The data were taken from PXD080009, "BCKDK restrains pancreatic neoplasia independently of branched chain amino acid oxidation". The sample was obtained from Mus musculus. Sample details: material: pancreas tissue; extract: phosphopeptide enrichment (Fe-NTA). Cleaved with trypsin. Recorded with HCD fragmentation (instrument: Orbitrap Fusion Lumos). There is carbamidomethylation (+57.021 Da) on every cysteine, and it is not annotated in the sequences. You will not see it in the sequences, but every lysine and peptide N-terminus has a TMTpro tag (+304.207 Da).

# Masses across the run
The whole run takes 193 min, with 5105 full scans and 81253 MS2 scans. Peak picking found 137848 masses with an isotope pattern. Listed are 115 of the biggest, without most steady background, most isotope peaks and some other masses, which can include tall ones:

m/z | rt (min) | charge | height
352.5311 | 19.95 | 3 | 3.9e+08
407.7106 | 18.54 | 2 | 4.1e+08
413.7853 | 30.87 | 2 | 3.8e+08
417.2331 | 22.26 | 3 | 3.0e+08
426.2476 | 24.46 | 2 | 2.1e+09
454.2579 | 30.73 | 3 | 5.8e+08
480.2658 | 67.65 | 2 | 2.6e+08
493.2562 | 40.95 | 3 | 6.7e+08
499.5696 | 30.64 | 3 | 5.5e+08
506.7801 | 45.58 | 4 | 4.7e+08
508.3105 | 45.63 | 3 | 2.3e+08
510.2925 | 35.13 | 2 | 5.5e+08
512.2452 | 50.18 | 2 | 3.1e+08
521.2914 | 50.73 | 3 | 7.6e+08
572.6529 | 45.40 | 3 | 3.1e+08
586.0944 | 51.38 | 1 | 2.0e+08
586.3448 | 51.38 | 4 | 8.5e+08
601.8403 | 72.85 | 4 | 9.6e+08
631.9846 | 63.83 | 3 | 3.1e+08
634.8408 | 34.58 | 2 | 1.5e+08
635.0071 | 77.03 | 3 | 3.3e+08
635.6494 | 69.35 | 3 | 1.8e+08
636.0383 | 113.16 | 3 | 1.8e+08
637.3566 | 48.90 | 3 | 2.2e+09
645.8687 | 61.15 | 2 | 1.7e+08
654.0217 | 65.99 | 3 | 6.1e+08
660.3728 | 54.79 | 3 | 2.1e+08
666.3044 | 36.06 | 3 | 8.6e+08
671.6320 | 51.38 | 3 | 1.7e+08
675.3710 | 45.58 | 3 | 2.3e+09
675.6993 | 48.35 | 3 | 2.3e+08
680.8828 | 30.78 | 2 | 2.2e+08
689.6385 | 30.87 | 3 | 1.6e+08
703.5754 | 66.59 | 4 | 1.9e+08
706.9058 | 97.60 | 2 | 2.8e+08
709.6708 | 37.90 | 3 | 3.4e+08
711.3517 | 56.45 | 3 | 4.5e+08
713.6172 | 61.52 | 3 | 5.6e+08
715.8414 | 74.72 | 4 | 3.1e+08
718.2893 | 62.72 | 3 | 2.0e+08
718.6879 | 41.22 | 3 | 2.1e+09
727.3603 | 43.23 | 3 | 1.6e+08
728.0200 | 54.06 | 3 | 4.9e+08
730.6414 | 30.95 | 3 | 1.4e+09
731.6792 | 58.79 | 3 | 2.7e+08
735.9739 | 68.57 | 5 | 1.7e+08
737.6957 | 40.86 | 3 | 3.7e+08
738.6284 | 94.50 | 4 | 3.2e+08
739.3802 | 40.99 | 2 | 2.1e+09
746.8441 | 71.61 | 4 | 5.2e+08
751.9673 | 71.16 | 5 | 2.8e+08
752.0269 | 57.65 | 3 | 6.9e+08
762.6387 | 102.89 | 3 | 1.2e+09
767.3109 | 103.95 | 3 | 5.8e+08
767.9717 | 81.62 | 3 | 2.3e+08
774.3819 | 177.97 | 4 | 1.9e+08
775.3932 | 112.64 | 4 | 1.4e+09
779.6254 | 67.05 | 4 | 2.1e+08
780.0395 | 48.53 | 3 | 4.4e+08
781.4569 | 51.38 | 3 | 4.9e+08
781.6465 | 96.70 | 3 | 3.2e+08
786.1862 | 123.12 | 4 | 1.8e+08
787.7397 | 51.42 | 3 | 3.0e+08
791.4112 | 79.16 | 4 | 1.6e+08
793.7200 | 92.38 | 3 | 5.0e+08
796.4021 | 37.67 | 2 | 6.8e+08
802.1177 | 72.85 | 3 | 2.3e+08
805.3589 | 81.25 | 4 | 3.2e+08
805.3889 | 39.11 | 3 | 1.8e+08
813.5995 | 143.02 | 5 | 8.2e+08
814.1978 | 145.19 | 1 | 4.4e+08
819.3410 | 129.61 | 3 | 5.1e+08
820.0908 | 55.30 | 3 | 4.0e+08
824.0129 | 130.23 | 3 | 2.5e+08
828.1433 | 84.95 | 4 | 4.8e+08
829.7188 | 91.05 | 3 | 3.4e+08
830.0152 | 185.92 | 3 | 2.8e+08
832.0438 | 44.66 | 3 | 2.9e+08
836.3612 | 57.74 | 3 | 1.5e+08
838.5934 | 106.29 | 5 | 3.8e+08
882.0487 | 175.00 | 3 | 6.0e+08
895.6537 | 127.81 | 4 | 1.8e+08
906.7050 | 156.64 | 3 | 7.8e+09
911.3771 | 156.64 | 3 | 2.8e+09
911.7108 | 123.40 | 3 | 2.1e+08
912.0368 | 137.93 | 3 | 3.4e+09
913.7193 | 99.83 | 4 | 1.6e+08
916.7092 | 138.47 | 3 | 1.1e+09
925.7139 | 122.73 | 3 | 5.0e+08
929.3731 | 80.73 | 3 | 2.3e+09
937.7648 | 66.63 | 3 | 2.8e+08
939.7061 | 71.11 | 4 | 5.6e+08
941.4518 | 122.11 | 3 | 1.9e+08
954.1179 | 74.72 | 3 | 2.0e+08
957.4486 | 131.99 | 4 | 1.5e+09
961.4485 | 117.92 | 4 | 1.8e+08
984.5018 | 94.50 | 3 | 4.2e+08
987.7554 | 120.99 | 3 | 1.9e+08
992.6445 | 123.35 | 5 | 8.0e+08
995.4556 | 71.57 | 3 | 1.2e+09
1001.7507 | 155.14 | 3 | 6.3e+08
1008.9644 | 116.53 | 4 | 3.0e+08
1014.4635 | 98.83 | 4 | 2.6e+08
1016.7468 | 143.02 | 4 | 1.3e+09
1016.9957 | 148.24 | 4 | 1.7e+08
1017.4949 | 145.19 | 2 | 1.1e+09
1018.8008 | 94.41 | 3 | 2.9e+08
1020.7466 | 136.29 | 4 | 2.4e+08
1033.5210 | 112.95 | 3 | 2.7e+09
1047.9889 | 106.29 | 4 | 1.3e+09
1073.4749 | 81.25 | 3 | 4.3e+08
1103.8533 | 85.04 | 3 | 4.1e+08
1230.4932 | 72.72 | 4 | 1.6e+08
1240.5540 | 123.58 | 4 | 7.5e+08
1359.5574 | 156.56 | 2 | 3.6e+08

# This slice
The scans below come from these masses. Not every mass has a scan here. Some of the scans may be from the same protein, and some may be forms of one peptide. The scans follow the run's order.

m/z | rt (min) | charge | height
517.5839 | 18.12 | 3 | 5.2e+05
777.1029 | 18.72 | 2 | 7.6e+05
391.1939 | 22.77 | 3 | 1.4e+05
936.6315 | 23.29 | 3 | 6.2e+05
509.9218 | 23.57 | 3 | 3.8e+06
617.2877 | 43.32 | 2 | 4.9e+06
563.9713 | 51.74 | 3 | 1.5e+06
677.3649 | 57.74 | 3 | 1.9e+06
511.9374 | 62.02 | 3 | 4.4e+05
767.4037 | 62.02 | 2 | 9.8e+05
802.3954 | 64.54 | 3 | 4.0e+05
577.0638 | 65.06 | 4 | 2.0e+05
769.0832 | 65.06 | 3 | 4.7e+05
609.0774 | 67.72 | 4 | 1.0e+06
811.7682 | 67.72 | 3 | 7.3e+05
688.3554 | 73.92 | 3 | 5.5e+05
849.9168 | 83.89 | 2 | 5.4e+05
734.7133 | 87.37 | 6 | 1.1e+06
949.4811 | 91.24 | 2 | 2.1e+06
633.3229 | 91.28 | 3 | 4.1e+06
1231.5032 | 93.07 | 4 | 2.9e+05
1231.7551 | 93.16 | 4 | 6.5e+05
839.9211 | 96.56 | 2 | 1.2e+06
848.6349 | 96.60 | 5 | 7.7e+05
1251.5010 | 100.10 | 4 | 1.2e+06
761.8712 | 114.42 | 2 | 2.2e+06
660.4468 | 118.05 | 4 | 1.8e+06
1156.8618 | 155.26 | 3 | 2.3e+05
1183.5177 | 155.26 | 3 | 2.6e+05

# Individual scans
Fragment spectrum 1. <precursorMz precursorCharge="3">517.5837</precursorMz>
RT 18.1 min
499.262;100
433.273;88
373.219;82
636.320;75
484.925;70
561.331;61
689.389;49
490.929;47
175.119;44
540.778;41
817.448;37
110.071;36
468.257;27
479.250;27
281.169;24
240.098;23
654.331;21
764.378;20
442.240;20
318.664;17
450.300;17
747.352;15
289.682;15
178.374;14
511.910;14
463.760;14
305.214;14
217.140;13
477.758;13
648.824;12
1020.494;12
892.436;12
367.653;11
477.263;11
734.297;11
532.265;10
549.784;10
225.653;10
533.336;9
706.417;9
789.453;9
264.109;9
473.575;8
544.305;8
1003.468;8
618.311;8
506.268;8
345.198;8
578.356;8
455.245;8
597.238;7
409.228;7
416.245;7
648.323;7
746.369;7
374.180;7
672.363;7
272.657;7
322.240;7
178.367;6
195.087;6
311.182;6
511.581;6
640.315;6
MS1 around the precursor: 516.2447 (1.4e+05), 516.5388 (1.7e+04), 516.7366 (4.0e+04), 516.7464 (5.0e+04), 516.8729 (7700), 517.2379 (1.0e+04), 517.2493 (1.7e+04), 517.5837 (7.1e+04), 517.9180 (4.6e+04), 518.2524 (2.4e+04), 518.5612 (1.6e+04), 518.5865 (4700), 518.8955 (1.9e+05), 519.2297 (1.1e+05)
Ions assigned:
175.119  y1 +R
373.219  y3 +PT
597.238  y5 +GS[+79.9663]
734.297  y6 +H
367.653  y6^2+
433.273  b1 +Q
561.331  b2 +Q
689.389  b3 +Q
817.448  b4 +Q
477.758  b5^2+ +H
506.268  b6^2+ +G
442.240  y4-98
499.262  y5-98
636.320  y6-98
318.664  y6-98^2+
764.378  y7-98
892.436  y8-98
1020.494  y9-98
544.305  b2-17
672.363  b3-17
540.778  b7-98^2+
533.336  a2
789.453  a4
484.925  parent-98^3+
511.581  parent-18^3+
511.910  parent-17^3+
195.087  internal HG
110.071  immonium H
305.214  tag ion
Best hit: QQQQHGS[+79.9663]PTR (0.99)

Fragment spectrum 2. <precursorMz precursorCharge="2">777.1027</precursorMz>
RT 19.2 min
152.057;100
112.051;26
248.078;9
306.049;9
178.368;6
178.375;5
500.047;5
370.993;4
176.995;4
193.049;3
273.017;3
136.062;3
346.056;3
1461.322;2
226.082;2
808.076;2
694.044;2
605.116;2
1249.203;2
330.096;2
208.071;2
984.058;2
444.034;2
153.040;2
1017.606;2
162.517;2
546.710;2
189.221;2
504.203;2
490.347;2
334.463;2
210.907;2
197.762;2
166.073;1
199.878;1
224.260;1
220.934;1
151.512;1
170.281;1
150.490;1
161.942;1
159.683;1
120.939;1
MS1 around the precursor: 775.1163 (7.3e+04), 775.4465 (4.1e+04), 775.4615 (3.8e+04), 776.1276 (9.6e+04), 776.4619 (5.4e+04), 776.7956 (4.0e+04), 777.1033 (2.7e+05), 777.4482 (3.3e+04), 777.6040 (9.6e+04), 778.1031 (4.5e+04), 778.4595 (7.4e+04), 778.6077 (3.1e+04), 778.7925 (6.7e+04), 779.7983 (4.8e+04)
Ions assigned: none made
Best hit: unassigned

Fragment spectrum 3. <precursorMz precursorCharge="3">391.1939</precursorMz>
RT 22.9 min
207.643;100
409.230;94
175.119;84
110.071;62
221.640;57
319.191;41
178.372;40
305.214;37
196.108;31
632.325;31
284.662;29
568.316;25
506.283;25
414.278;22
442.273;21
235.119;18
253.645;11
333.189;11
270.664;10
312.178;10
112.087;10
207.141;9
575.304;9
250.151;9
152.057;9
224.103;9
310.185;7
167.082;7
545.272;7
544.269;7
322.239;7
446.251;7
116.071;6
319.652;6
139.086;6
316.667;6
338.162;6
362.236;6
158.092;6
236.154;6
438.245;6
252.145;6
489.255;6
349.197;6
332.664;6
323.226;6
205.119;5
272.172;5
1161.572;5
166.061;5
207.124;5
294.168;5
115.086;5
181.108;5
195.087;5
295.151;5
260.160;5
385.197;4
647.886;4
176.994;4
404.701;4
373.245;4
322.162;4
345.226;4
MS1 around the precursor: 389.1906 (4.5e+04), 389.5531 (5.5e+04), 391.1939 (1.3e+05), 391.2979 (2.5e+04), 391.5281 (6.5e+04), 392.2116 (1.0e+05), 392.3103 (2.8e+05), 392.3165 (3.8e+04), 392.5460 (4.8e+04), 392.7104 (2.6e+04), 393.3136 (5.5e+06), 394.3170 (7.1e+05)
Ions assigned:
175.119  y1 +R
312.178  y2 +H
409.230  y3 +P
205.119  y3^2+
506.283  y4 +P
253.645  y4^2+
442.273  b1 +H
221.640  b1^2+
250.151  b2^2+ +G
158.092  y1-17
294.168  y2-18
295.151  y2-17
489.255  y4-17
575.304  y5-98
632.325  y6-98
316.667  y6-98^2+
568.316  b3-98
284.662  b3-98^2+
333.189  b4-98^2+
414.278  a1
207.124  internal PH-28
235.119  internal PH
110.071  immonium H
112.087  immonium R-17
305.214  tag ion
Best hit: HGS[+79.9663]PPHR (0.99)

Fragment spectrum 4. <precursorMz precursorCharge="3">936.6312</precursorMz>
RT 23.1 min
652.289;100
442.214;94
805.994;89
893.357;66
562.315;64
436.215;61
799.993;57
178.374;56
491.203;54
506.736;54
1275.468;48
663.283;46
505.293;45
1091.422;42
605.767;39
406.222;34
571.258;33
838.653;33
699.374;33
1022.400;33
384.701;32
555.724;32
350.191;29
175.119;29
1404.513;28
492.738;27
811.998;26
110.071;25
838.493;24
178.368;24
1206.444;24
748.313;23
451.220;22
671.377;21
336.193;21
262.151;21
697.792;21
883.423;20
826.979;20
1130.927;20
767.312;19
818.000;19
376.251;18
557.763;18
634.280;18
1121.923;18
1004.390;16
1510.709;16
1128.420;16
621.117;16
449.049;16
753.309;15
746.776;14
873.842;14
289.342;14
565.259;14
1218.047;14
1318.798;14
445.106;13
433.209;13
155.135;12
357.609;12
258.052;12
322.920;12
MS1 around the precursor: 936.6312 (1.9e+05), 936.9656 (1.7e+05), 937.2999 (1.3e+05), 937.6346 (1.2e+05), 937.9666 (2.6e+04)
Ions assigned:
175.119  y1 +R
262.151  y2 +S
436.215  y4 +SS
565.259  y5 +E
652.289  y6 +S
767.312  y7 +D
376.251  b1 +A
505.293  b2 +E
562.315  b3 +G
699.374  b4 +H
350.191  b4^2+
491.203  b6^2+ +S[+79.9663]D
555.724  b7^2+ +E
634.280  y6-18
893.357  y9-98
1022.400  y10-98
384.701  b5-98^2+
883.423  b6-98
442.214  b6-98^2+
506.736  b7-98^2+
571.258  b8-98^2+
671.377  a4
110.071  immonium H
Best hit: AEGHS[+79.9663]DEES[+79.9663]DS[+79.9663]EGS[+79.9663]DSESSSR (0.98)

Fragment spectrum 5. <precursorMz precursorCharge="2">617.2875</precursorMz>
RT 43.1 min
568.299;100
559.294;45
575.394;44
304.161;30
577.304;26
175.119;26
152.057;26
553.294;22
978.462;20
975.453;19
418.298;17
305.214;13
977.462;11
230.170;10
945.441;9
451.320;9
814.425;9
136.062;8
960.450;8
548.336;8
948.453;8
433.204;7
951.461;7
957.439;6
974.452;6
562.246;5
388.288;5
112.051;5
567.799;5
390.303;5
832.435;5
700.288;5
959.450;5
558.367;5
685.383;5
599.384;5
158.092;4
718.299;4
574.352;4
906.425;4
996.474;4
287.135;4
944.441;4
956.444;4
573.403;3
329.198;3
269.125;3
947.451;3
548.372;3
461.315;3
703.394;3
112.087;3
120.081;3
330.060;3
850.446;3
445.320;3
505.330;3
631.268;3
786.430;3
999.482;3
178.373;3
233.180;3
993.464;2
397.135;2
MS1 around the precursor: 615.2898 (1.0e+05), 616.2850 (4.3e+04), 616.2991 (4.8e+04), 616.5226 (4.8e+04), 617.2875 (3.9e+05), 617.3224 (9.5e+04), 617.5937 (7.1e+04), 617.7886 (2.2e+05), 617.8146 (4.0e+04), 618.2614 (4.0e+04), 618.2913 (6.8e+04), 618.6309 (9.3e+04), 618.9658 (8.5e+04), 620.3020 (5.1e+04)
Ions assigned:
175.119  y1 +R
304.161  y2 +E
433.204  y3 +E
562.246  y4 +E
418.298  b1 +I
505.330  b2 +S
158.092  y1-17
287.135  y2-17
631.268  y5-98
718.299  y6-98
574.352  b3-98
703.394  b4-98
832.435  b5-98
390.303  a1
568.299  parent-98^2+
112.087  immonium R-17
305.214  tag ion
Best hit: ISS[+79.9663]EEER (0.98)

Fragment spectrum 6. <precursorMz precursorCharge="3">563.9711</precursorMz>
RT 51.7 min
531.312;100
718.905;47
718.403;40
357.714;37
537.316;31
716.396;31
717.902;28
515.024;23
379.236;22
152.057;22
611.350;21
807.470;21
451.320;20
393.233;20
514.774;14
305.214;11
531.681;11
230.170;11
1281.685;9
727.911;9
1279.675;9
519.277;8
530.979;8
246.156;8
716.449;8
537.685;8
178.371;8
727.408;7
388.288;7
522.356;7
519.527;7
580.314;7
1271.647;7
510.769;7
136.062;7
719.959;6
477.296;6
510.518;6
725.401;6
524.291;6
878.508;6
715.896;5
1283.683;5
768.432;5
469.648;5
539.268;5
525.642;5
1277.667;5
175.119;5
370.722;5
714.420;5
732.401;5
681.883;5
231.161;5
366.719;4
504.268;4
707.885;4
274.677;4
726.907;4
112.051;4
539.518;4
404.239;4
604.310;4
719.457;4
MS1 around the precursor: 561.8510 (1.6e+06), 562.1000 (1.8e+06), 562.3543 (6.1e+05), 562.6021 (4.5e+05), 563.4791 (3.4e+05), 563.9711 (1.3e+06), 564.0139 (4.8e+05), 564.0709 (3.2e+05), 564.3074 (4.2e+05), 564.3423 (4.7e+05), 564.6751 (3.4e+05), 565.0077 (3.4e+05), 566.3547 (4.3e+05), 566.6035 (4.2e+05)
Ions assigned:
451.320  y1 +K
611.350  y2 +C
807.470  y4 +PV
404.239  y4^2+
878.508  y5 +A
231.161  b1^2+ +R
274.677  b2^2+ +S
714.420  b4-98
357.714  b4-98^2+
393.233  b5-98^2+
531.312  parent-98^3+
305.214  tag ion
Best hit: RSPS[+79.9663]APVCK (0.98)

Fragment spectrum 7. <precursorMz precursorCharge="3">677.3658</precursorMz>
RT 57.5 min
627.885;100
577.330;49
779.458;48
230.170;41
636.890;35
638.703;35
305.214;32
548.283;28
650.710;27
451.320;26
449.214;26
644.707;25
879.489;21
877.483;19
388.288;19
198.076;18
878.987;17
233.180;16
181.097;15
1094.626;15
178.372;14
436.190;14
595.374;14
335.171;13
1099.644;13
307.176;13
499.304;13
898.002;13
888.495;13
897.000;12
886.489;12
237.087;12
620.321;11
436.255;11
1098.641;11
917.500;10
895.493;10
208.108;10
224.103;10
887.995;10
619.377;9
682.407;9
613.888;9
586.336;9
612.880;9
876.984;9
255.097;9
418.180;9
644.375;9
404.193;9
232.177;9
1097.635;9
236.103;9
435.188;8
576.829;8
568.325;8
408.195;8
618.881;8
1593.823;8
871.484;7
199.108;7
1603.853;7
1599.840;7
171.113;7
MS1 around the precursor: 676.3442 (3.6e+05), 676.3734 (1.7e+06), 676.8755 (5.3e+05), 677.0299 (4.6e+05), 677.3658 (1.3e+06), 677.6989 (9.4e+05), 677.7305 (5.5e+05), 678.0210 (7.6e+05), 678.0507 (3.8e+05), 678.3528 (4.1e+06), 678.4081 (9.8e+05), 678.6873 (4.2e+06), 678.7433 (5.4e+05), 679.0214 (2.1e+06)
Ions assigned:
451.320  y1 +K
595.374  y3 +GS
682.407  y4 +S
779.458  y5 +P
436.255  b1 +M
499.304  b3^2+ +KE
577.330  b5-98^2+
644.707  parent-98^3+
305.214  tag ion
Best hit: MKESS[+79.9663]PSGSK (0.80); else MKES[+79.9663]SPSGSK (0.15)
Same sequence; the site is what is uncertain.

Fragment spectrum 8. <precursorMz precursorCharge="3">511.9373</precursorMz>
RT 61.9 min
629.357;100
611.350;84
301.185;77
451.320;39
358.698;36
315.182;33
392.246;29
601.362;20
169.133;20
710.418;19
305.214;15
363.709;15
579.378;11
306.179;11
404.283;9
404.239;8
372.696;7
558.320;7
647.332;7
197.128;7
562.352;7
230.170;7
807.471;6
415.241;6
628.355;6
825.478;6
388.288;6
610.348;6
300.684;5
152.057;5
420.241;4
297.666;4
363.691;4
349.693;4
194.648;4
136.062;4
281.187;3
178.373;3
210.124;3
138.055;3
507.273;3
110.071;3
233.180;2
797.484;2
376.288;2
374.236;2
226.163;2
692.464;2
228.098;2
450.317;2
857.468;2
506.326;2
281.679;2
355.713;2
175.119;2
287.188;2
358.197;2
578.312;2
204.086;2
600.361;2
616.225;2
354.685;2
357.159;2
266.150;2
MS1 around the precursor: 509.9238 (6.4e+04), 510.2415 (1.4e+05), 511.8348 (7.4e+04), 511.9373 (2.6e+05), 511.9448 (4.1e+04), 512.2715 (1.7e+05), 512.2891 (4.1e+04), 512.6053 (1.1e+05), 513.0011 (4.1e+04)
Compared with scan 6, the neutral mass is about 156.10 Da lighter. Shared peaks include that scan's y1, y2, y4 and y4^2+.
Ions assigned:
451.320  y1 +K
226.163  y1^2+
611.350  y2 +C
306.179  y2^2+
710.418  y3 +V
355.713  y3^2+
807.471  y4 +P
404.239  y4^2+
392.246  b1 +S
297.666  y2-17^2+
558.320  b3-98
629.357  b4-98
825.478  b6-98
169.133  internal PV-28
197.128  internal PV
357.159  internal PVC
305.214  tag ion
Best hit: SPS[+79.9663]APVCK (0.98)

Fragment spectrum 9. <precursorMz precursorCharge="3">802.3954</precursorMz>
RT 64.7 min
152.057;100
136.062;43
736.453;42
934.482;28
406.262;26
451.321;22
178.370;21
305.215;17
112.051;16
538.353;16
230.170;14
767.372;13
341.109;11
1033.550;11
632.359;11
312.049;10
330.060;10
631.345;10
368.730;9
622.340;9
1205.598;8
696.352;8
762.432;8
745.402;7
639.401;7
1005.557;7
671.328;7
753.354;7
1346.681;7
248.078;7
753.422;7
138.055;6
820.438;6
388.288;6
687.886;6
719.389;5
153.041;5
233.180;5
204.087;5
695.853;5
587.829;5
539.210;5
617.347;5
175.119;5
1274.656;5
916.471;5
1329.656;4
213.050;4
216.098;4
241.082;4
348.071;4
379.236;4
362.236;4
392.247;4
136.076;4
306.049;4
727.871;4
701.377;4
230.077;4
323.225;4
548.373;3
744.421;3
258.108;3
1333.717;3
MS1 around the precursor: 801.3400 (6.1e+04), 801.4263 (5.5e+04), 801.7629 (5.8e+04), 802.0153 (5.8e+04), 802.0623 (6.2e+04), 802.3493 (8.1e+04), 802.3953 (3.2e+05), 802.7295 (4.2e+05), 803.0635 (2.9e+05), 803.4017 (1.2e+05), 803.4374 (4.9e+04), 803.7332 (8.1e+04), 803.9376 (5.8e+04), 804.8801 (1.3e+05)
Ions assigned:
451.321  y1 +K
538.353  y2 +S
639.401  y3 +T
736.453  y4 +P
368.730  y4^2+
406.262  b1 +T
632.359  b3 +PE
719.389  b4 +S
820.438  b5 +T
934.482  b6 +N
1033.550  b7 +V
1274.656  y9-98
701.377  b4-18
916.471  b6-18
1005.557  a7
305.215  tag ion
Best hit: TPESTNVPS[+79.9663]DQEPTSK (0.99)

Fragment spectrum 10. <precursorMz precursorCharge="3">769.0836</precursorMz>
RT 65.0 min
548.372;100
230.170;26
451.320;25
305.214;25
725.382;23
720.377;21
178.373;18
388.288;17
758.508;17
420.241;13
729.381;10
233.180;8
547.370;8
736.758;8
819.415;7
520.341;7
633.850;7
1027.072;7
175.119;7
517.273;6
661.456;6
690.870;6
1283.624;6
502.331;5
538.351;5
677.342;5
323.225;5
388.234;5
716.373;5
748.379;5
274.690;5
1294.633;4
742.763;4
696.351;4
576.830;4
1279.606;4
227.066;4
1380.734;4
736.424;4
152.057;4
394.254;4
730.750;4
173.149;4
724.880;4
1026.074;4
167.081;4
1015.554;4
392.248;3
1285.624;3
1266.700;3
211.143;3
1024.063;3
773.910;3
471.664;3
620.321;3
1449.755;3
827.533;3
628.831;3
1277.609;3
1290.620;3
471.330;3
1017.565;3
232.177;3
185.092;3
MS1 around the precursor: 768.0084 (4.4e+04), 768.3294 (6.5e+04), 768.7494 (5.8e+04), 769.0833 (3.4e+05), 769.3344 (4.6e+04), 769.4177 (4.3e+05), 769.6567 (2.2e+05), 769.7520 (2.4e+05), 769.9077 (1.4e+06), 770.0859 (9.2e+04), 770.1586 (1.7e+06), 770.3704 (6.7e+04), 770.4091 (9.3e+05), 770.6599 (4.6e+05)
Ions assigned:
451.320  y1 +K
548.372  y2 +P
274.690  y2^2+
661.456  y3 +L
758.508  y4 +P
420.241  b1 +D
576.830  b5^2+
1266.700  b6 +N
633.850  b6^2+
1380.734  b7 +N
690.870  b7^2+
827.533  y5-98
1449.755  b8-98
725.382  b8-98^2+
773.910  b9-98^2+
392.248  a1
736.424  parent-98^3+
211.143  internal PL
305.214  tag ion
736.758  parent-98^3+ 13C
Best hit: DKENGNNS[+79.9663]PLPK (0.99)

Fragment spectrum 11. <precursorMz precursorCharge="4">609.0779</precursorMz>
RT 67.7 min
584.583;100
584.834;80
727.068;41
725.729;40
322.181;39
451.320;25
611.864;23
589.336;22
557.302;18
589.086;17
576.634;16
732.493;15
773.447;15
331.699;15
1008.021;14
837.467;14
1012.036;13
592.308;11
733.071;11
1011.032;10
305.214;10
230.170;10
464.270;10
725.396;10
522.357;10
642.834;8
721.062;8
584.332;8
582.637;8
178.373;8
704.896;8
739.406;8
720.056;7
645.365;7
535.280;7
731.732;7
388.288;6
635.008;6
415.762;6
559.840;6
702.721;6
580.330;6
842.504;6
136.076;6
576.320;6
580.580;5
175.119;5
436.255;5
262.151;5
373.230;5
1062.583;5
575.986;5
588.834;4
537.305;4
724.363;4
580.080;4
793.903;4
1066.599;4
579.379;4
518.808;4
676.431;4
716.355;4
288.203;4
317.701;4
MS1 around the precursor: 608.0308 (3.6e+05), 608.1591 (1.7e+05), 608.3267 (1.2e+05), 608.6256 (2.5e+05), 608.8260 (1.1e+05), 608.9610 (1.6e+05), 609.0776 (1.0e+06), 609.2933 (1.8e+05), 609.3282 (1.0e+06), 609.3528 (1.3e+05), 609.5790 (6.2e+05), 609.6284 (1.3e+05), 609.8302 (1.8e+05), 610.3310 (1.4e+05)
Ions assigned:
451.320  y1 +K
522.357  y2 +A
732.493  y4 +PL
611.864  y8^2+
704.896  y10^2+ +AD
331.699  b3^2+ +SNR
739.406  y11-98^2+
837.467  y13-98^2+
645.365  b3-17
464.270  b6-98^2+
557.302  b8-98^2+
642.834  b10-98^2+
724.363  b11-98^2+
584.583  parent-98^4+
136.076  immonium Y
305.214  tag ion
584.834  parent-98^4+ 13C
Best hit: SNRPVS[+79.9663]ADGNYRPLAK (0.99)

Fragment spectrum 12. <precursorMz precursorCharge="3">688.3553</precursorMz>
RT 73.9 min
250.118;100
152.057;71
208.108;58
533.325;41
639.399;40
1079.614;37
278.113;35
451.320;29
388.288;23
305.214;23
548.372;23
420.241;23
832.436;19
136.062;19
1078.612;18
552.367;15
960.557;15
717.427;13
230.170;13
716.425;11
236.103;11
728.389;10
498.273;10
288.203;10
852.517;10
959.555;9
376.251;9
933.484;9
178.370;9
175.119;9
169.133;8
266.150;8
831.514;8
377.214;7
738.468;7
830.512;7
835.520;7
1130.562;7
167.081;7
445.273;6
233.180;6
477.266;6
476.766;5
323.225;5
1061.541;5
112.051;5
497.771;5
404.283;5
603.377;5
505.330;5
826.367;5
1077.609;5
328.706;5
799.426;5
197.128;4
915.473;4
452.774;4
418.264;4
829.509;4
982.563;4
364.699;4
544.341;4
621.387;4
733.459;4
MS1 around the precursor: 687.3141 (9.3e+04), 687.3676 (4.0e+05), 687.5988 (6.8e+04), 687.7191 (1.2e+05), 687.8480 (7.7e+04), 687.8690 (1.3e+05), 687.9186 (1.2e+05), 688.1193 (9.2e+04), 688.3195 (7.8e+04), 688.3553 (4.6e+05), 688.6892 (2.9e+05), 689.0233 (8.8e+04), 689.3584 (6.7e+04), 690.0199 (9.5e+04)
Ions assigned:
451.320  y1 +K
552.367  y2 +T
639.399  y3 +S
738.468  y4 +V
835.520  y5 +P
418.264  y5^2+
420.241  b1 +D
533.325  b2 +I
832.436  b5 +PSD
933.484  b6 +T
1061.541  b7 +Q
621.387  y3-18
452.774  y6-98^2+
915.473  b6-18
505.330  a2
305.214  tag ion
Best hit: DIPSDTQS[+79.9663]PVSTK (0.99)

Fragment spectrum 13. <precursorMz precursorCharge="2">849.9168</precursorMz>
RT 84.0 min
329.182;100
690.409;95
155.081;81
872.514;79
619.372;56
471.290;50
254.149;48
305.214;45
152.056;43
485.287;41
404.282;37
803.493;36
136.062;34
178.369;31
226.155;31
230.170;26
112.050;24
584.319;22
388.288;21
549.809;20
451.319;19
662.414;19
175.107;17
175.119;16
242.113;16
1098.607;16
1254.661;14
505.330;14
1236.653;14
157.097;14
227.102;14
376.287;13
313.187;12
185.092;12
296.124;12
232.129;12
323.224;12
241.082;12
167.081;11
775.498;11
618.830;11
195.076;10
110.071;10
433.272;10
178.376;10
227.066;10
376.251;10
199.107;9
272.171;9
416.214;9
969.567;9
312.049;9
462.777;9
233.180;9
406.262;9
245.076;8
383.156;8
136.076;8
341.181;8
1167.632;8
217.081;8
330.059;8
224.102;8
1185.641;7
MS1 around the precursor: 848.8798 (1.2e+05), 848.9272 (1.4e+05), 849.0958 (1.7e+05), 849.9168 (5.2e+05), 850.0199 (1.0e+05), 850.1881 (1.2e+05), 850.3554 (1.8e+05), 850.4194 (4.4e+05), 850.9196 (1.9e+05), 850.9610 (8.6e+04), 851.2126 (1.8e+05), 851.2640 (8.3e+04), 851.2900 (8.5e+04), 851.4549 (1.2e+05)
Ions assigned:
175.107  y2 +VG
232.129  y3 +G
329.182  y4 +P
416.214  y5 +S
404.282  b1 +V
505.330  b2 +T
619.372  b3 +N
690.409  b4 +A
803.493  b5 +I
157.097  y2-18
872.514  b6-98
969.567  b7-98
1098.607  b8-98
1185.641  b9-98
376.287  a1
662.414  a4
775.498  a5
224.102  internal SPG-18
242.113  internal SPG
254.149  internal PGV
341.181  internal SPGV
305.214  tag ion
Best hit: VTNAIS[+79.9663]PESSPGVG (0.99)

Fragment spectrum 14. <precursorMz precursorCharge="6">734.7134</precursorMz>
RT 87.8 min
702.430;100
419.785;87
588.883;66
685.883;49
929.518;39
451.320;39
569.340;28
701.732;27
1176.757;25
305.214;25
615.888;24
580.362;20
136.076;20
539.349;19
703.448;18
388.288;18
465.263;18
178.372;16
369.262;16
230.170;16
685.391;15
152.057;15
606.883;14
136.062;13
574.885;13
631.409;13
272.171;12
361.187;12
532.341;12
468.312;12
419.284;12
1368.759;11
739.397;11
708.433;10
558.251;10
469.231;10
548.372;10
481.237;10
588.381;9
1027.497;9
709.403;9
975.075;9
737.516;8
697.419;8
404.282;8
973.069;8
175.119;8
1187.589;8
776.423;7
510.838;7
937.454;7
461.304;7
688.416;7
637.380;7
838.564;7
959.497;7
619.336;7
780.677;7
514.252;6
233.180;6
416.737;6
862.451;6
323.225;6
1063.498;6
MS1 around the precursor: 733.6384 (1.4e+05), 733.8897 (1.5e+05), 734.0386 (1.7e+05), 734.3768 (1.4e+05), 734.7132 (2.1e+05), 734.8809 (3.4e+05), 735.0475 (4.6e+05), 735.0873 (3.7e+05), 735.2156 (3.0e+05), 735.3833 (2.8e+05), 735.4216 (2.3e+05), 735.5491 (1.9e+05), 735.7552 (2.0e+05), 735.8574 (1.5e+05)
Ions assigned:
451.320  y1 +K
580.362  y2 +E
709.403  y3 +E
959.497  y5 +SY
1187.589  y7 +PM
776.423  y11^3+
862.451  y13^3+ +EE
838.564  b2 +TK
419.785  b2^2+
468.312  b3^2+ +P
615.888  b6^2+ +PPT
697.419  b7^2+ +Y
606.883  b6-18^2+
688.416  b7-18^2+
136.076  immonium Y
305.214  tag ion
Best hit: TKPPPTYES[+79.9663]EEEDKCKPMSYEEK (0.50); else TKPPPT[+79.9663]YESEEEDKCKPMSYEEK (0.30); else TKPPPTY[+79.9663]ESEEEDKCKPMSYEEK (0.15)
Same sequence; the site is what is uncertain.

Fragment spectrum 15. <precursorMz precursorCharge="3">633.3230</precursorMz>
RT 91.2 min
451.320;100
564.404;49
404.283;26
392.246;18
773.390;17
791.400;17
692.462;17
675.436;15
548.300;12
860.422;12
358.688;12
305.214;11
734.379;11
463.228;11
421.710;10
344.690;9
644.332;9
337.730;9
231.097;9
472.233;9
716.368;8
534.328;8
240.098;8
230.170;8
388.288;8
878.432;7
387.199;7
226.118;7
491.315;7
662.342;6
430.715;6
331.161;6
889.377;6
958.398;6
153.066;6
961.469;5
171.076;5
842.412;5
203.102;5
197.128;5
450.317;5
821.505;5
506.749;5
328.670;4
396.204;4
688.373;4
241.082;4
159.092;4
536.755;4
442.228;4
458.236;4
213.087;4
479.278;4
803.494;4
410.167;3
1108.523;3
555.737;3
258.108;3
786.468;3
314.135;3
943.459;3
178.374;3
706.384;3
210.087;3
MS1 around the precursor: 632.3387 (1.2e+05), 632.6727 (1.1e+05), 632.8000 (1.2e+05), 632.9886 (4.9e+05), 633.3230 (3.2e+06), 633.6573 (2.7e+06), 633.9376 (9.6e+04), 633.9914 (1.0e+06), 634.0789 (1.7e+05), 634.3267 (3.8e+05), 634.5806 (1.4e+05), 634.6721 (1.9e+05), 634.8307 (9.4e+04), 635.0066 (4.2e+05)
Ions assigned:
451.320  y1 +K
564.404  y2 +L
692.462  y3 +Q
821.505  y4 +E
392.246  b1 +S
479.278  b2 +S
889.377  b5 +S[+79.9663]WG
675.436  y3-17
803.494  y4-18
548.300  b3-98
734.379  b4-98
791.400  b5-98
878.432  b6-98
958.398  b6-18
1108.523  b8-98
203.102  internal TE-28
213.087  internal TE-18
231.097  internal TE
240.098  internal EQ-18
258.108  internal EQ
159.092  immonium W
305.214  tag ion
Best hit: SSS[+79.9663]WGSTEQLK (0.95)

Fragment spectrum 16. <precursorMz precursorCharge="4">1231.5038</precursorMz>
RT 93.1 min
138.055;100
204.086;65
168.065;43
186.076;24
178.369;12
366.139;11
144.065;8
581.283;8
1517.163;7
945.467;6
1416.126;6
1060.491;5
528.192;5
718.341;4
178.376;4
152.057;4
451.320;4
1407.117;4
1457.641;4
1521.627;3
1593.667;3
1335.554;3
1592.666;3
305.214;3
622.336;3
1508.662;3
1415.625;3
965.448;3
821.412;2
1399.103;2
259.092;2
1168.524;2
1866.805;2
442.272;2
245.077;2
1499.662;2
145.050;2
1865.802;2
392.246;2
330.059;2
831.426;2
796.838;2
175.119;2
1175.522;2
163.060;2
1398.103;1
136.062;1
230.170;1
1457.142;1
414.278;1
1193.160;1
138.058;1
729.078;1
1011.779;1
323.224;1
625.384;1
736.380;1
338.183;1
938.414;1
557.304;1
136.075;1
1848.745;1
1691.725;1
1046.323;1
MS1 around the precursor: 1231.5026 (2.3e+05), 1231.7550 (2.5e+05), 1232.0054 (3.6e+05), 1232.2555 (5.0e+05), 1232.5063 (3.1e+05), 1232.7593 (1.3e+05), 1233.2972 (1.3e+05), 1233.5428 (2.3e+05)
Ions assigned:
175.119  y1 +R
338.183  y2 +Y
581.283  y4 +GW
718.341  y5 +H
831.426  y6 +L
945.467  y7 +N
1060.491  y8 +D
1175.522  y9 +D
1335.554  y10 +C
1521.627  y11 +W
1592.666  y12 +A
796.838  y12^2+
1691.725  y13 +V
1865.802  y15 +SS
392.246  b1 +S
622.336  b3 +TE
736.380  b4 +N
965.448  b6 +ND
138.055  oxonium HexNAc fragment
144.065  oxonium HexNAc fragment
168.065  oxonium HexNAc-2H2O
186.076  oxonium HexNAc-H2O
204.086  oxonium HexNAc
366.139  oxonium HexHexNAc
528.192  oxonium Hex2HexNAc
1011.779  Y1^3+
1415.625  Y0^2+
1517.163  Y1^2+
136.075  immonium Y
305.214  tag ion
1416.126  Y0^2+ 13C
1593.667  y12 13C
1866.805  y15 13C
Best hit: STENNDSSVAWCDDNLHGWYR, glycosylated (about 2093 Da of glycan, composition uncertain) (0.90)

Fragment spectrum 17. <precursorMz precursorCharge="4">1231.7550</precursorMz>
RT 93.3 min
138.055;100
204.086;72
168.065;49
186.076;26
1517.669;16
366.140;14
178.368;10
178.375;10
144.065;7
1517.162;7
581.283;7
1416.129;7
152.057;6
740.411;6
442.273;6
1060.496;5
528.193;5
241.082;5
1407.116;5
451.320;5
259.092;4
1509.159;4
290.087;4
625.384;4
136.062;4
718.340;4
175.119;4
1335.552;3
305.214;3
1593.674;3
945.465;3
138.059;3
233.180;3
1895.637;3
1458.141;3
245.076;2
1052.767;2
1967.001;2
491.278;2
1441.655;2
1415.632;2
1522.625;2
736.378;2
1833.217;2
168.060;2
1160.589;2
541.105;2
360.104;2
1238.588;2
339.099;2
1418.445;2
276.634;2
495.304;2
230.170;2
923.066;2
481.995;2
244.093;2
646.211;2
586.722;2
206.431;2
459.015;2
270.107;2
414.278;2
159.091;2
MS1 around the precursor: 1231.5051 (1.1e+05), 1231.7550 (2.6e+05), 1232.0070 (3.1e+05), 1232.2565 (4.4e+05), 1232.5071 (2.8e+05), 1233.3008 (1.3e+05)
Ions assigned:
175.119  y1 +R
581.283  y4 +GWY
718.340  y5 +H
945.465  y7 +NL
1060.496  y8 +D
1335.552  y10 +CD
736.378  b4
1238.588  b9
138.055  oxonium HexNAc fragment
144.065  oxonium HexNAc fragment
168.065  oxonium HexNAc-2H2O
186.076  oxonium HexNAc-H2O
204.086  oxonium HexNAc
366.140  oxonium HexHexNAc
528.193  oxonium Hex2HexNAc
1415.632  Y0^2+
1517.162  Y1^2+
244.093  internal EN
159.091  immonium W
305.214  tag ion
1416.129  Y0^2+ 13C
1517.669  Y1^2+ 13C
Best hit: STENNDSSVAWCDDNLHGWYR, glycosylated (about 2093 Da of glycan, composition uncertain), taking the precursor as the M+1 isotope peak (0.90)

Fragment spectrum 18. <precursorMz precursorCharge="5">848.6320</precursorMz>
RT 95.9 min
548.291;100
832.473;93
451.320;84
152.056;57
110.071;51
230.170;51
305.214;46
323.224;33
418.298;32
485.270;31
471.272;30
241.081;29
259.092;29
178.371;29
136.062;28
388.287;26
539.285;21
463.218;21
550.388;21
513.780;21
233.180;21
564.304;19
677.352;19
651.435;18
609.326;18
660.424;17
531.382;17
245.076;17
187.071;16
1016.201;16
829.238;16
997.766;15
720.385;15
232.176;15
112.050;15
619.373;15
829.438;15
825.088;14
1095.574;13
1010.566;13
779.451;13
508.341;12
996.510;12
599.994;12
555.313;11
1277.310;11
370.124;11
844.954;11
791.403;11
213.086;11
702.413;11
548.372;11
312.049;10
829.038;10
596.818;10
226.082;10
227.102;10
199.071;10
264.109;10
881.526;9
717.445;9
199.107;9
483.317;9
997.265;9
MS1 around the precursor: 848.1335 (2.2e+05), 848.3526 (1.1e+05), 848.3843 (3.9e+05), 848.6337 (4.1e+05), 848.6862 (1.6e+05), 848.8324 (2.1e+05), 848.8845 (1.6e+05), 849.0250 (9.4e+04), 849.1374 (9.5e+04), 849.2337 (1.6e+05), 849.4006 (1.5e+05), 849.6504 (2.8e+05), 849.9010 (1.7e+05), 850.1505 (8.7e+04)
Ions assigned:
451.320  y1 +K
550.388  y2 +V
651.435  y3 +T
881.526  y5 +TE
1010.566  y6 +E
779.451  y8^2+ +KD
702.413  y10^3+ +KD
1016.201  y19^3+
418.298  b1 +I
531.382  b2 +L
660.424  b3 +E
717.445  b4 +G
832.473  b5 +D
485.270  b6^2+ +H
513.780  b7^2+ +G
1095.574  b8-98
548.291  b8-98^2+
596.818  b9-98^2+
829.038  parent-98^5+
187.071  internal EG
245.076  internal DE
110.071  immonium H
305.214  tag ion
829.238  parent-98^5+ 13C
829.438  parent-98^5+ 13C2
Best hit: ILEGDHGS[+79.9663]PAGEIDDEDKDKDETETVK (0.99)

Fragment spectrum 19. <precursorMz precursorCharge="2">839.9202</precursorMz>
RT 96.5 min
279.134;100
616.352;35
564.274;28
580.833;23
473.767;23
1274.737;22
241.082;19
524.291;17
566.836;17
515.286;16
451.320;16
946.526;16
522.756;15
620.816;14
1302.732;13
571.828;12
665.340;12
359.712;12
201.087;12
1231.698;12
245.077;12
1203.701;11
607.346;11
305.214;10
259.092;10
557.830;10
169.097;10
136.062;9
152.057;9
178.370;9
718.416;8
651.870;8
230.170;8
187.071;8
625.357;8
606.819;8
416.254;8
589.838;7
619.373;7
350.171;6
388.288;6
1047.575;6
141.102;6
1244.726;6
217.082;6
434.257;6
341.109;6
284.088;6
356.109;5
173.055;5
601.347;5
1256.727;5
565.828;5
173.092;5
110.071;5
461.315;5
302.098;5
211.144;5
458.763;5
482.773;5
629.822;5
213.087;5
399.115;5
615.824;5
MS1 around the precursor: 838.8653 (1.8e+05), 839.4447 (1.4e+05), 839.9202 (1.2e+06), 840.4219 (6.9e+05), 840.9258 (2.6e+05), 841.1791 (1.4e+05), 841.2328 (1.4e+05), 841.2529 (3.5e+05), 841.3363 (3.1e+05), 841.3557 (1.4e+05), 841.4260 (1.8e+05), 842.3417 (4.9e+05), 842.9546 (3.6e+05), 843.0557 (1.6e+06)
Ions assigned:
279.134  y2 +PY
350.171  y3 +A
461.315  b1 +R
522.756  b6^2+
629.822  b8^2+ +TL
665.340  b9^2+ +A
718.416  b4-98
946.526  b6-98
473.767  b6-98^2+
1047.575  b7-98
524.291  b7-98^2+
564.274  b7-18^2+
580.833  b8-98^2+
620.816  b8-18^2+
1231.698  b9-98
616.352  b9-98^2+
1302.732  b10-98
651.870  b10-98^2+
141.102  internal AP-28
169.097  internal AP
217.082  internal DT
305.214  tag ion
Best hit: RTSS[+79.9663]LDTLAAPY (0.60); else RTS[+79.9663]SLDTLAAPY (0.35); else RT[+79.9663]SSLDTLAAPY (0.05)
Same sequence; the site is what is uncertain.

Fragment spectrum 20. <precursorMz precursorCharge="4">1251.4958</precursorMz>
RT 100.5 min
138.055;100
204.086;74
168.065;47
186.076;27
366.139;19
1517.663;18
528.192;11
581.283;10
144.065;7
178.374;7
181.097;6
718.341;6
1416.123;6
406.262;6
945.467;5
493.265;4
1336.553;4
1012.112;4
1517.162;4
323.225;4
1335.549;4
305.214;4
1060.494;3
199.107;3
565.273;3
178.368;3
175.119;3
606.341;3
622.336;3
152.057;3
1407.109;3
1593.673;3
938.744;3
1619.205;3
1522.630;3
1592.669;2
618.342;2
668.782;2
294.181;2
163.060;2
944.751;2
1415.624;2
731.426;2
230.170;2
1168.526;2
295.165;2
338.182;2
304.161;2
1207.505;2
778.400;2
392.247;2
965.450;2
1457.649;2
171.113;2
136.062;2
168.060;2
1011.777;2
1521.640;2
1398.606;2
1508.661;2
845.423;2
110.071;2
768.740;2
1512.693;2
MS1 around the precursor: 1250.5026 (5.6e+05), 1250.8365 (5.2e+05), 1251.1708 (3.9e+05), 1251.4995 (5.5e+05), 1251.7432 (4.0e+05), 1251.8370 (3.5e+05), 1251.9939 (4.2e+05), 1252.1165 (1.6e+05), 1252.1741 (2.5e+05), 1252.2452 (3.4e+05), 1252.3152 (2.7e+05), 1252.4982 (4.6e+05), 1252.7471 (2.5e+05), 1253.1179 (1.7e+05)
Ions assigned:
175.119  y1 +R
338.182  y2 +Y
581.283  y4 +GW
718.341  y5 +H
945.467  y7 +NL
1060.494  y8 +D
1335.549  y10 +CD
1521.640  y11 +W
1592.669  y12 +A
392.247  b1 +S
622.336  b3 +TE
965.450  b6 +NND
138.055  oxonium HexNAc fragment
144.065  oxonium HexNAc fragment
168.065  oxonium HexNAc-2H2O
186.076  oxonium HexNAc-H2O
204.086  oxonium HexNAc
366.139  oxonium HexHexNAc
528.192  oxonium Hex2HexNAc
1011.777  Y1^3+
1415.624  Y0^2+
1517.162  Y1^2+
171.113  internal VA
110.071  immonium H
305.214  tag ion
1012.112  Y1^3+ 13C
1336.553  y10 13C
1416.123  Y0^2+ 13C
1593.673  y12 13C
Best hit: STENNDSSVAWCDDNLHGWYR, glycosylated (about 2173 Da of glycan, composition uncertain) (0.90)

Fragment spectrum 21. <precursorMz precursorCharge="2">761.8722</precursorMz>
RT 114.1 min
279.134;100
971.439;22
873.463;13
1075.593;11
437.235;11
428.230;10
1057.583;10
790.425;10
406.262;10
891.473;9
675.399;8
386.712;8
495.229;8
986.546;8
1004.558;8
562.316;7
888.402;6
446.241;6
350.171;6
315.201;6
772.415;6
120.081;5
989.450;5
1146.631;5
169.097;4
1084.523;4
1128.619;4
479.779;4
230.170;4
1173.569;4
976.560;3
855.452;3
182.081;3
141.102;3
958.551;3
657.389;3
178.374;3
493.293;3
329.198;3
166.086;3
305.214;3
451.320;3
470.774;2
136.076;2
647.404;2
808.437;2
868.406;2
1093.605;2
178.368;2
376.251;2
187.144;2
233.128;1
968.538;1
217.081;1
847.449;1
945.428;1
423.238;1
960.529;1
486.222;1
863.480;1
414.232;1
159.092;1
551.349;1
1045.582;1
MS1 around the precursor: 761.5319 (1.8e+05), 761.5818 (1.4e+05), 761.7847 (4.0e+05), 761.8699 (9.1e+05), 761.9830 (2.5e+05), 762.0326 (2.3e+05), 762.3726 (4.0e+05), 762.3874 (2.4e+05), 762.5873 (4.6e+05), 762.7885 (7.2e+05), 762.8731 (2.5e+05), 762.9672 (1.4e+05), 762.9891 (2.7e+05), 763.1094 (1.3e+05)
Ions assigned:
182.081  y1 +Y
279.134  y2 +P
350.171  y3 +A
406.262  b1 +T
493.293  b2 +S
888.402  b5 +S[+79.9663]LD
989.450  b6 +T
1173.569  b8 +LA
562.316  b3-98
675.399  b4-98
790.425  b5-98
891.473  b6-98
971.439  b6-18
1004.558  b7-98
1084.523  b7-18
1075.593  b8-98
1146.631  b9-98
141.102  internal AP-28
169.097  internal AP
217.081  internal DT
136.076  immonium Y
305.214  tag ion
Best hit: TSS[+79.9663]LDTLAAPY (0.95)

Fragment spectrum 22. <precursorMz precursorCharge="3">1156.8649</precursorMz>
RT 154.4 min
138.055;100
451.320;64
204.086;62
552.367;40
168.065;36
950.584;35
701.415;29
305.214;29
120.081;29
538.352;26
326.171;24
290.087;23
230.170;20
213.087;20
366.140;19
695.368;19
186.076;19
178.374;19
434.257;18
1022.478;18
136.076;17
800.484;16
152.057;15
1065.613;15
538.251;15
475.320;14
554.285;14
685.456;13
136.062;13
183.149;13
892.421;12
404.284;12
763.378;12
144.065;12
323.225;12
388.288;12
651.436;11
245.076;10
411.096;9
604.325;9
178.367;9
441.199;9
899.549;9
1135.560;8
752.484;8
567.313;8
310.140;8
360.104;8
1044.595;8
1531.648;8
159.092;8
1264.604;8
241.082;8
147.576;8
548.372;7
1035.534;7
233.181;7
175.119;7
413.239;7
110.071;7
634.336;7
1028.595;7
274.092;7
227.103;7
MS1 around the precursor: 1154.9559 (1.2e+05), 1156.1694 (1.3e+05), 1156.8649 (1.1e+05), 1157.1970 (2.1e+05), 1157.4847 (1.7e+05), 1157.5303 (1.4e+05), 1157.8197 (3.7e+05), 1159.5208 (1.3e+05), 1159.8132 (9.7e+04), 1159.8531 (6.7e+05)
Ions assigned:
451.320  y1 +K
552.367  y2 +T
651.436  y3 +V
752.484  y4 +T
950.584  y6 +PT
1065.613  y7 +D
695.368  b3 +QFD
1022.478  b6-98
1135.560  b7-98
1264.604  b8-98
310.140  internal PDP
326.171  internal DPI
441.199  internal DPID
538.251  internal PDPID
120.081  immonium F
305.214  tag ion
Best hit: QFDEES[+79.9663]LES[+79.9663]FSSMPDPIDPTTVTK (0.45); else QFDEES[+79.9663]LESFS[+79.9663]SMPDPIDPTTVTK (0.20); else QFDEES[+79.9663]LESFSS[+79.9663]MPDPIDPTTVTK (0.20)
Same sequence; the site is what is uncertain.

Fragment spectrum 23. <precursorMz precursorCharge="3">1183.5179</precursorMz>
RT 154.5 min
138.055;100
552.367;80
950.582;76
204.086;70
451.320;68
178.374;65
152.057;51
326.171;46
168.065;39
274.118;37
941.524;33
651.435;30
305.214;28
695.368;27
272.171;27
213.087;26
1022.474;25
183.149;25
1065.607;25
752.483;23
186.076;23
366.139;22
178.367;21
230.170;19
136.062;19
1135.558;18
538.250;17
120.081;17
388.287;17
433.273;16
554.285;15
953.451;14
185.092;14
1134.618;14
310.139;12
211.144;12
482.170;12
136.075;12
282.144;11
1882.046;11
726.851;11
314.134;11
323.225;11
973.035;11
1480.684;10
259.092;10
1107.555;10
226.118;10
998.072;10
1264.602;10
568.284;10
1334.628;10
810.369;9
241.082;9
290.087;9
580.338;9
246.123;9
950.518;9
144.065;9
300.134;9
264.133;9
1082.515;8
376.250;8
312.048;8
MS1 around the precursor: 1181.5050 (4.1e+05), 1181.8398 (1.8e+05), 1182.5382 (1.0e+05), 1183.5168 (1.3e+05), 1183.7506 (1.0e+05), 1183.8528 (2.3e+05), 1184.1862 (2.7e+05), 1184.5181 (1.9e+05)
Ions assigned:
451.320  y1 +K
552.367  y2 +T
651.435  y3 +V
752.483  y4 +T
950.582  y6 +PT
1065.607  y7 +D
433.273  b1 +Q
580.338  b2 +F
695.368  b3 +D
953.451  b5 +EE
1022.474  b6-98
1135.558  b7-98
1264.602  b8-98
310.139  internal PDP
314.134  internal DPT
326.171  internal DPI
538.250  internal PDPID
120.081  immonium F
305.214  tag ion
Best hit: QFDEES[+79.9663]LES[+79.9663]FS[+79.9663]SMPDPIDPTTVTK (0.45); else QFDEES[+79.9663]LES[+79.9663]FSS[+79.9663]MPDPIDPTTVTK (0.40); else QFDEES[+79.9663]LESFS[+79.9663]S[+79.9663]MPDPIDPTTVTK (0.15)
Same sequence; the site is what is uncertain.

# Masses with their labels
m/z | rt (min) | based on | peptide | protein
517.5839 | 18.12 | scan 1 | QQQQHGS[+79.9663]PTR | Fam117b
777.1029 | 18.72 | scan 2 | unknown | -
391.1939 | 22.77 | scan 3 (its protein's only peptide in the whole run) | HGS[+79.9663]PPHR | Shf (rests on one peptide)
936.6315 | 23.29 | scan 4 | AEGHS[+79.9663]DEES[+79.9663]DS[+79.9663]EGS[+79.9663]DSESSSR | Stk26
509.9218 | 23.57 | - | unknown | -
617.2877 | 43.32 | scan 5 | ISS[+79.9663]EEER | Chchd3
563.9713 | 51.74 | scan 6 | RSPS[+79.9663]APVCK | Fam117b
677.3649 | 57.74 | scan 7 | MKESS[+79.9663]PSGSK (site uncertain) | Chchd3
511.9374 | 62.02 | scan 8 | SPS[+79.9663]APVCK | Fam117b
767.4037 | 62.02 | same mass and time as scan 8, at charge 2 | SPS[+79.9663]APVCK | Fam117b
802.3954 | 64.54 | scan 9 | TPESTNVPS[+79.9663]DQEPTSK | Pcm1
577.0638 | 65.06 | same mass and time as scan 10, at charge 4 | DKENGNNS[+79.9663]PLPK | Fam117b
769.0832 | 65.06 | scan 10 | DKENGNNS[+79.9663]PLPK | Fam117b
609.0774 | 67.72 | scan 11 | SNRPVS[+79.9663]ADGNYRPLAK | Pcm1
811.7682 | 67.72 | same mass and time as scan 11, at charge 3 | SNRPVS[+79.9663]ADGNYRPLAK | Pcm1
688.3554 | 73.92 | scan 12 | DIPSDTQS[+79.9663]PVSTK | Mybbp1a
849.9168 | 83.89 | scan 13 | VTNAIS[+79.9663]PESSPGVG | Pcm1
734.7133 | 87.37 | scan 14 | TKPPPTYES[+79.9663]EEEDKCKPMSYEEK (site uncertain) | Brd4
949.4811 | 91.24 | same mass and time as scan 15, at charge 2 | SSS[+79.9663]WGSTEQLK | Fam117b
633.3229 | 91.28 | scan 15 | SSS[+79.9663]WGSTEQLK | Fam117b
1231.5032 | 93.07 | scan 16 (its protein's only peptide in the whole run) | STENNDSSVAWCDDNLHGWYR with an N-glycan of about 2093 Da, composition not settled | Gp2 (rests on one peptide)
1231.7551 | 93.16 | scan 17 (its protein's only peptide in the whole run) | STENNDSSVAWCDDNLHGWYR carrying about 2093 Da of N-glycan of unsettled composition, taking the precursor as the M+1 isotope peak | Gp2 (rests on one peptide)
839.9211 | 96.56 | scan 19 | RTSS[+79.9663]LDTLAAPY (site uncertain) | Fam117b
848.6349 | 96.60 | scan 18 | ILEGDHGS[+79.9663]PAGEIDDEDKDKDETETVK | Pcm1
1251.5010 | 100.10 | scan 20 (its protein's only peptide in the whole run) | STENNDSSVAWCDDNLHGWYR with an N-glycan of about 2173 Da, composition not settled | Gp2 (rests on one peptide)
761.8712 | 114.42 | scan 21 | TSS[+79.9663]LDTLAAPY | Fam117b
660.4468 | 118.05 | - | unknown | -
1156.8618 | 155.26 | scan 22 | QFDEES[+79.9663]LES[+79.9663]FSSMPDPIDPTTVTK (site uncertain) | Pcm1
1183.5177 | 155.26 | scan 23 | QFDEES[+79.9663]LES[+79.9663]FS[+79.9663]SMPDPIDPTTVTK (site uncertain) | Pcm1

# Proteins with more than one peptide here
- Scans 1, 6, 8, 10, 15, 19 and 21: 7 peptides of Protein FAM117B (Fam117b, Q3U3E2). These scans cover residues 45-54, 187-195, 213-224, 266-276 and 437-448 of its 584 residues.
- Scans 5 and 7: 2 peptides of MICOS complex subunit Mic19 (Chchd3, Q9CRB9). These scans cover residues 36-45 and 111-117 of its 227 residues.
- Scans 9, 11, 13, 18, 22 and 23: 5 peptides of Pericentriolar material 1 protein (Pcm1, Q9R0L6). These scans cover residues 60-73, 952-967, 1249-1272, 1722-1748 and 1847-1862 of its 2025 residues.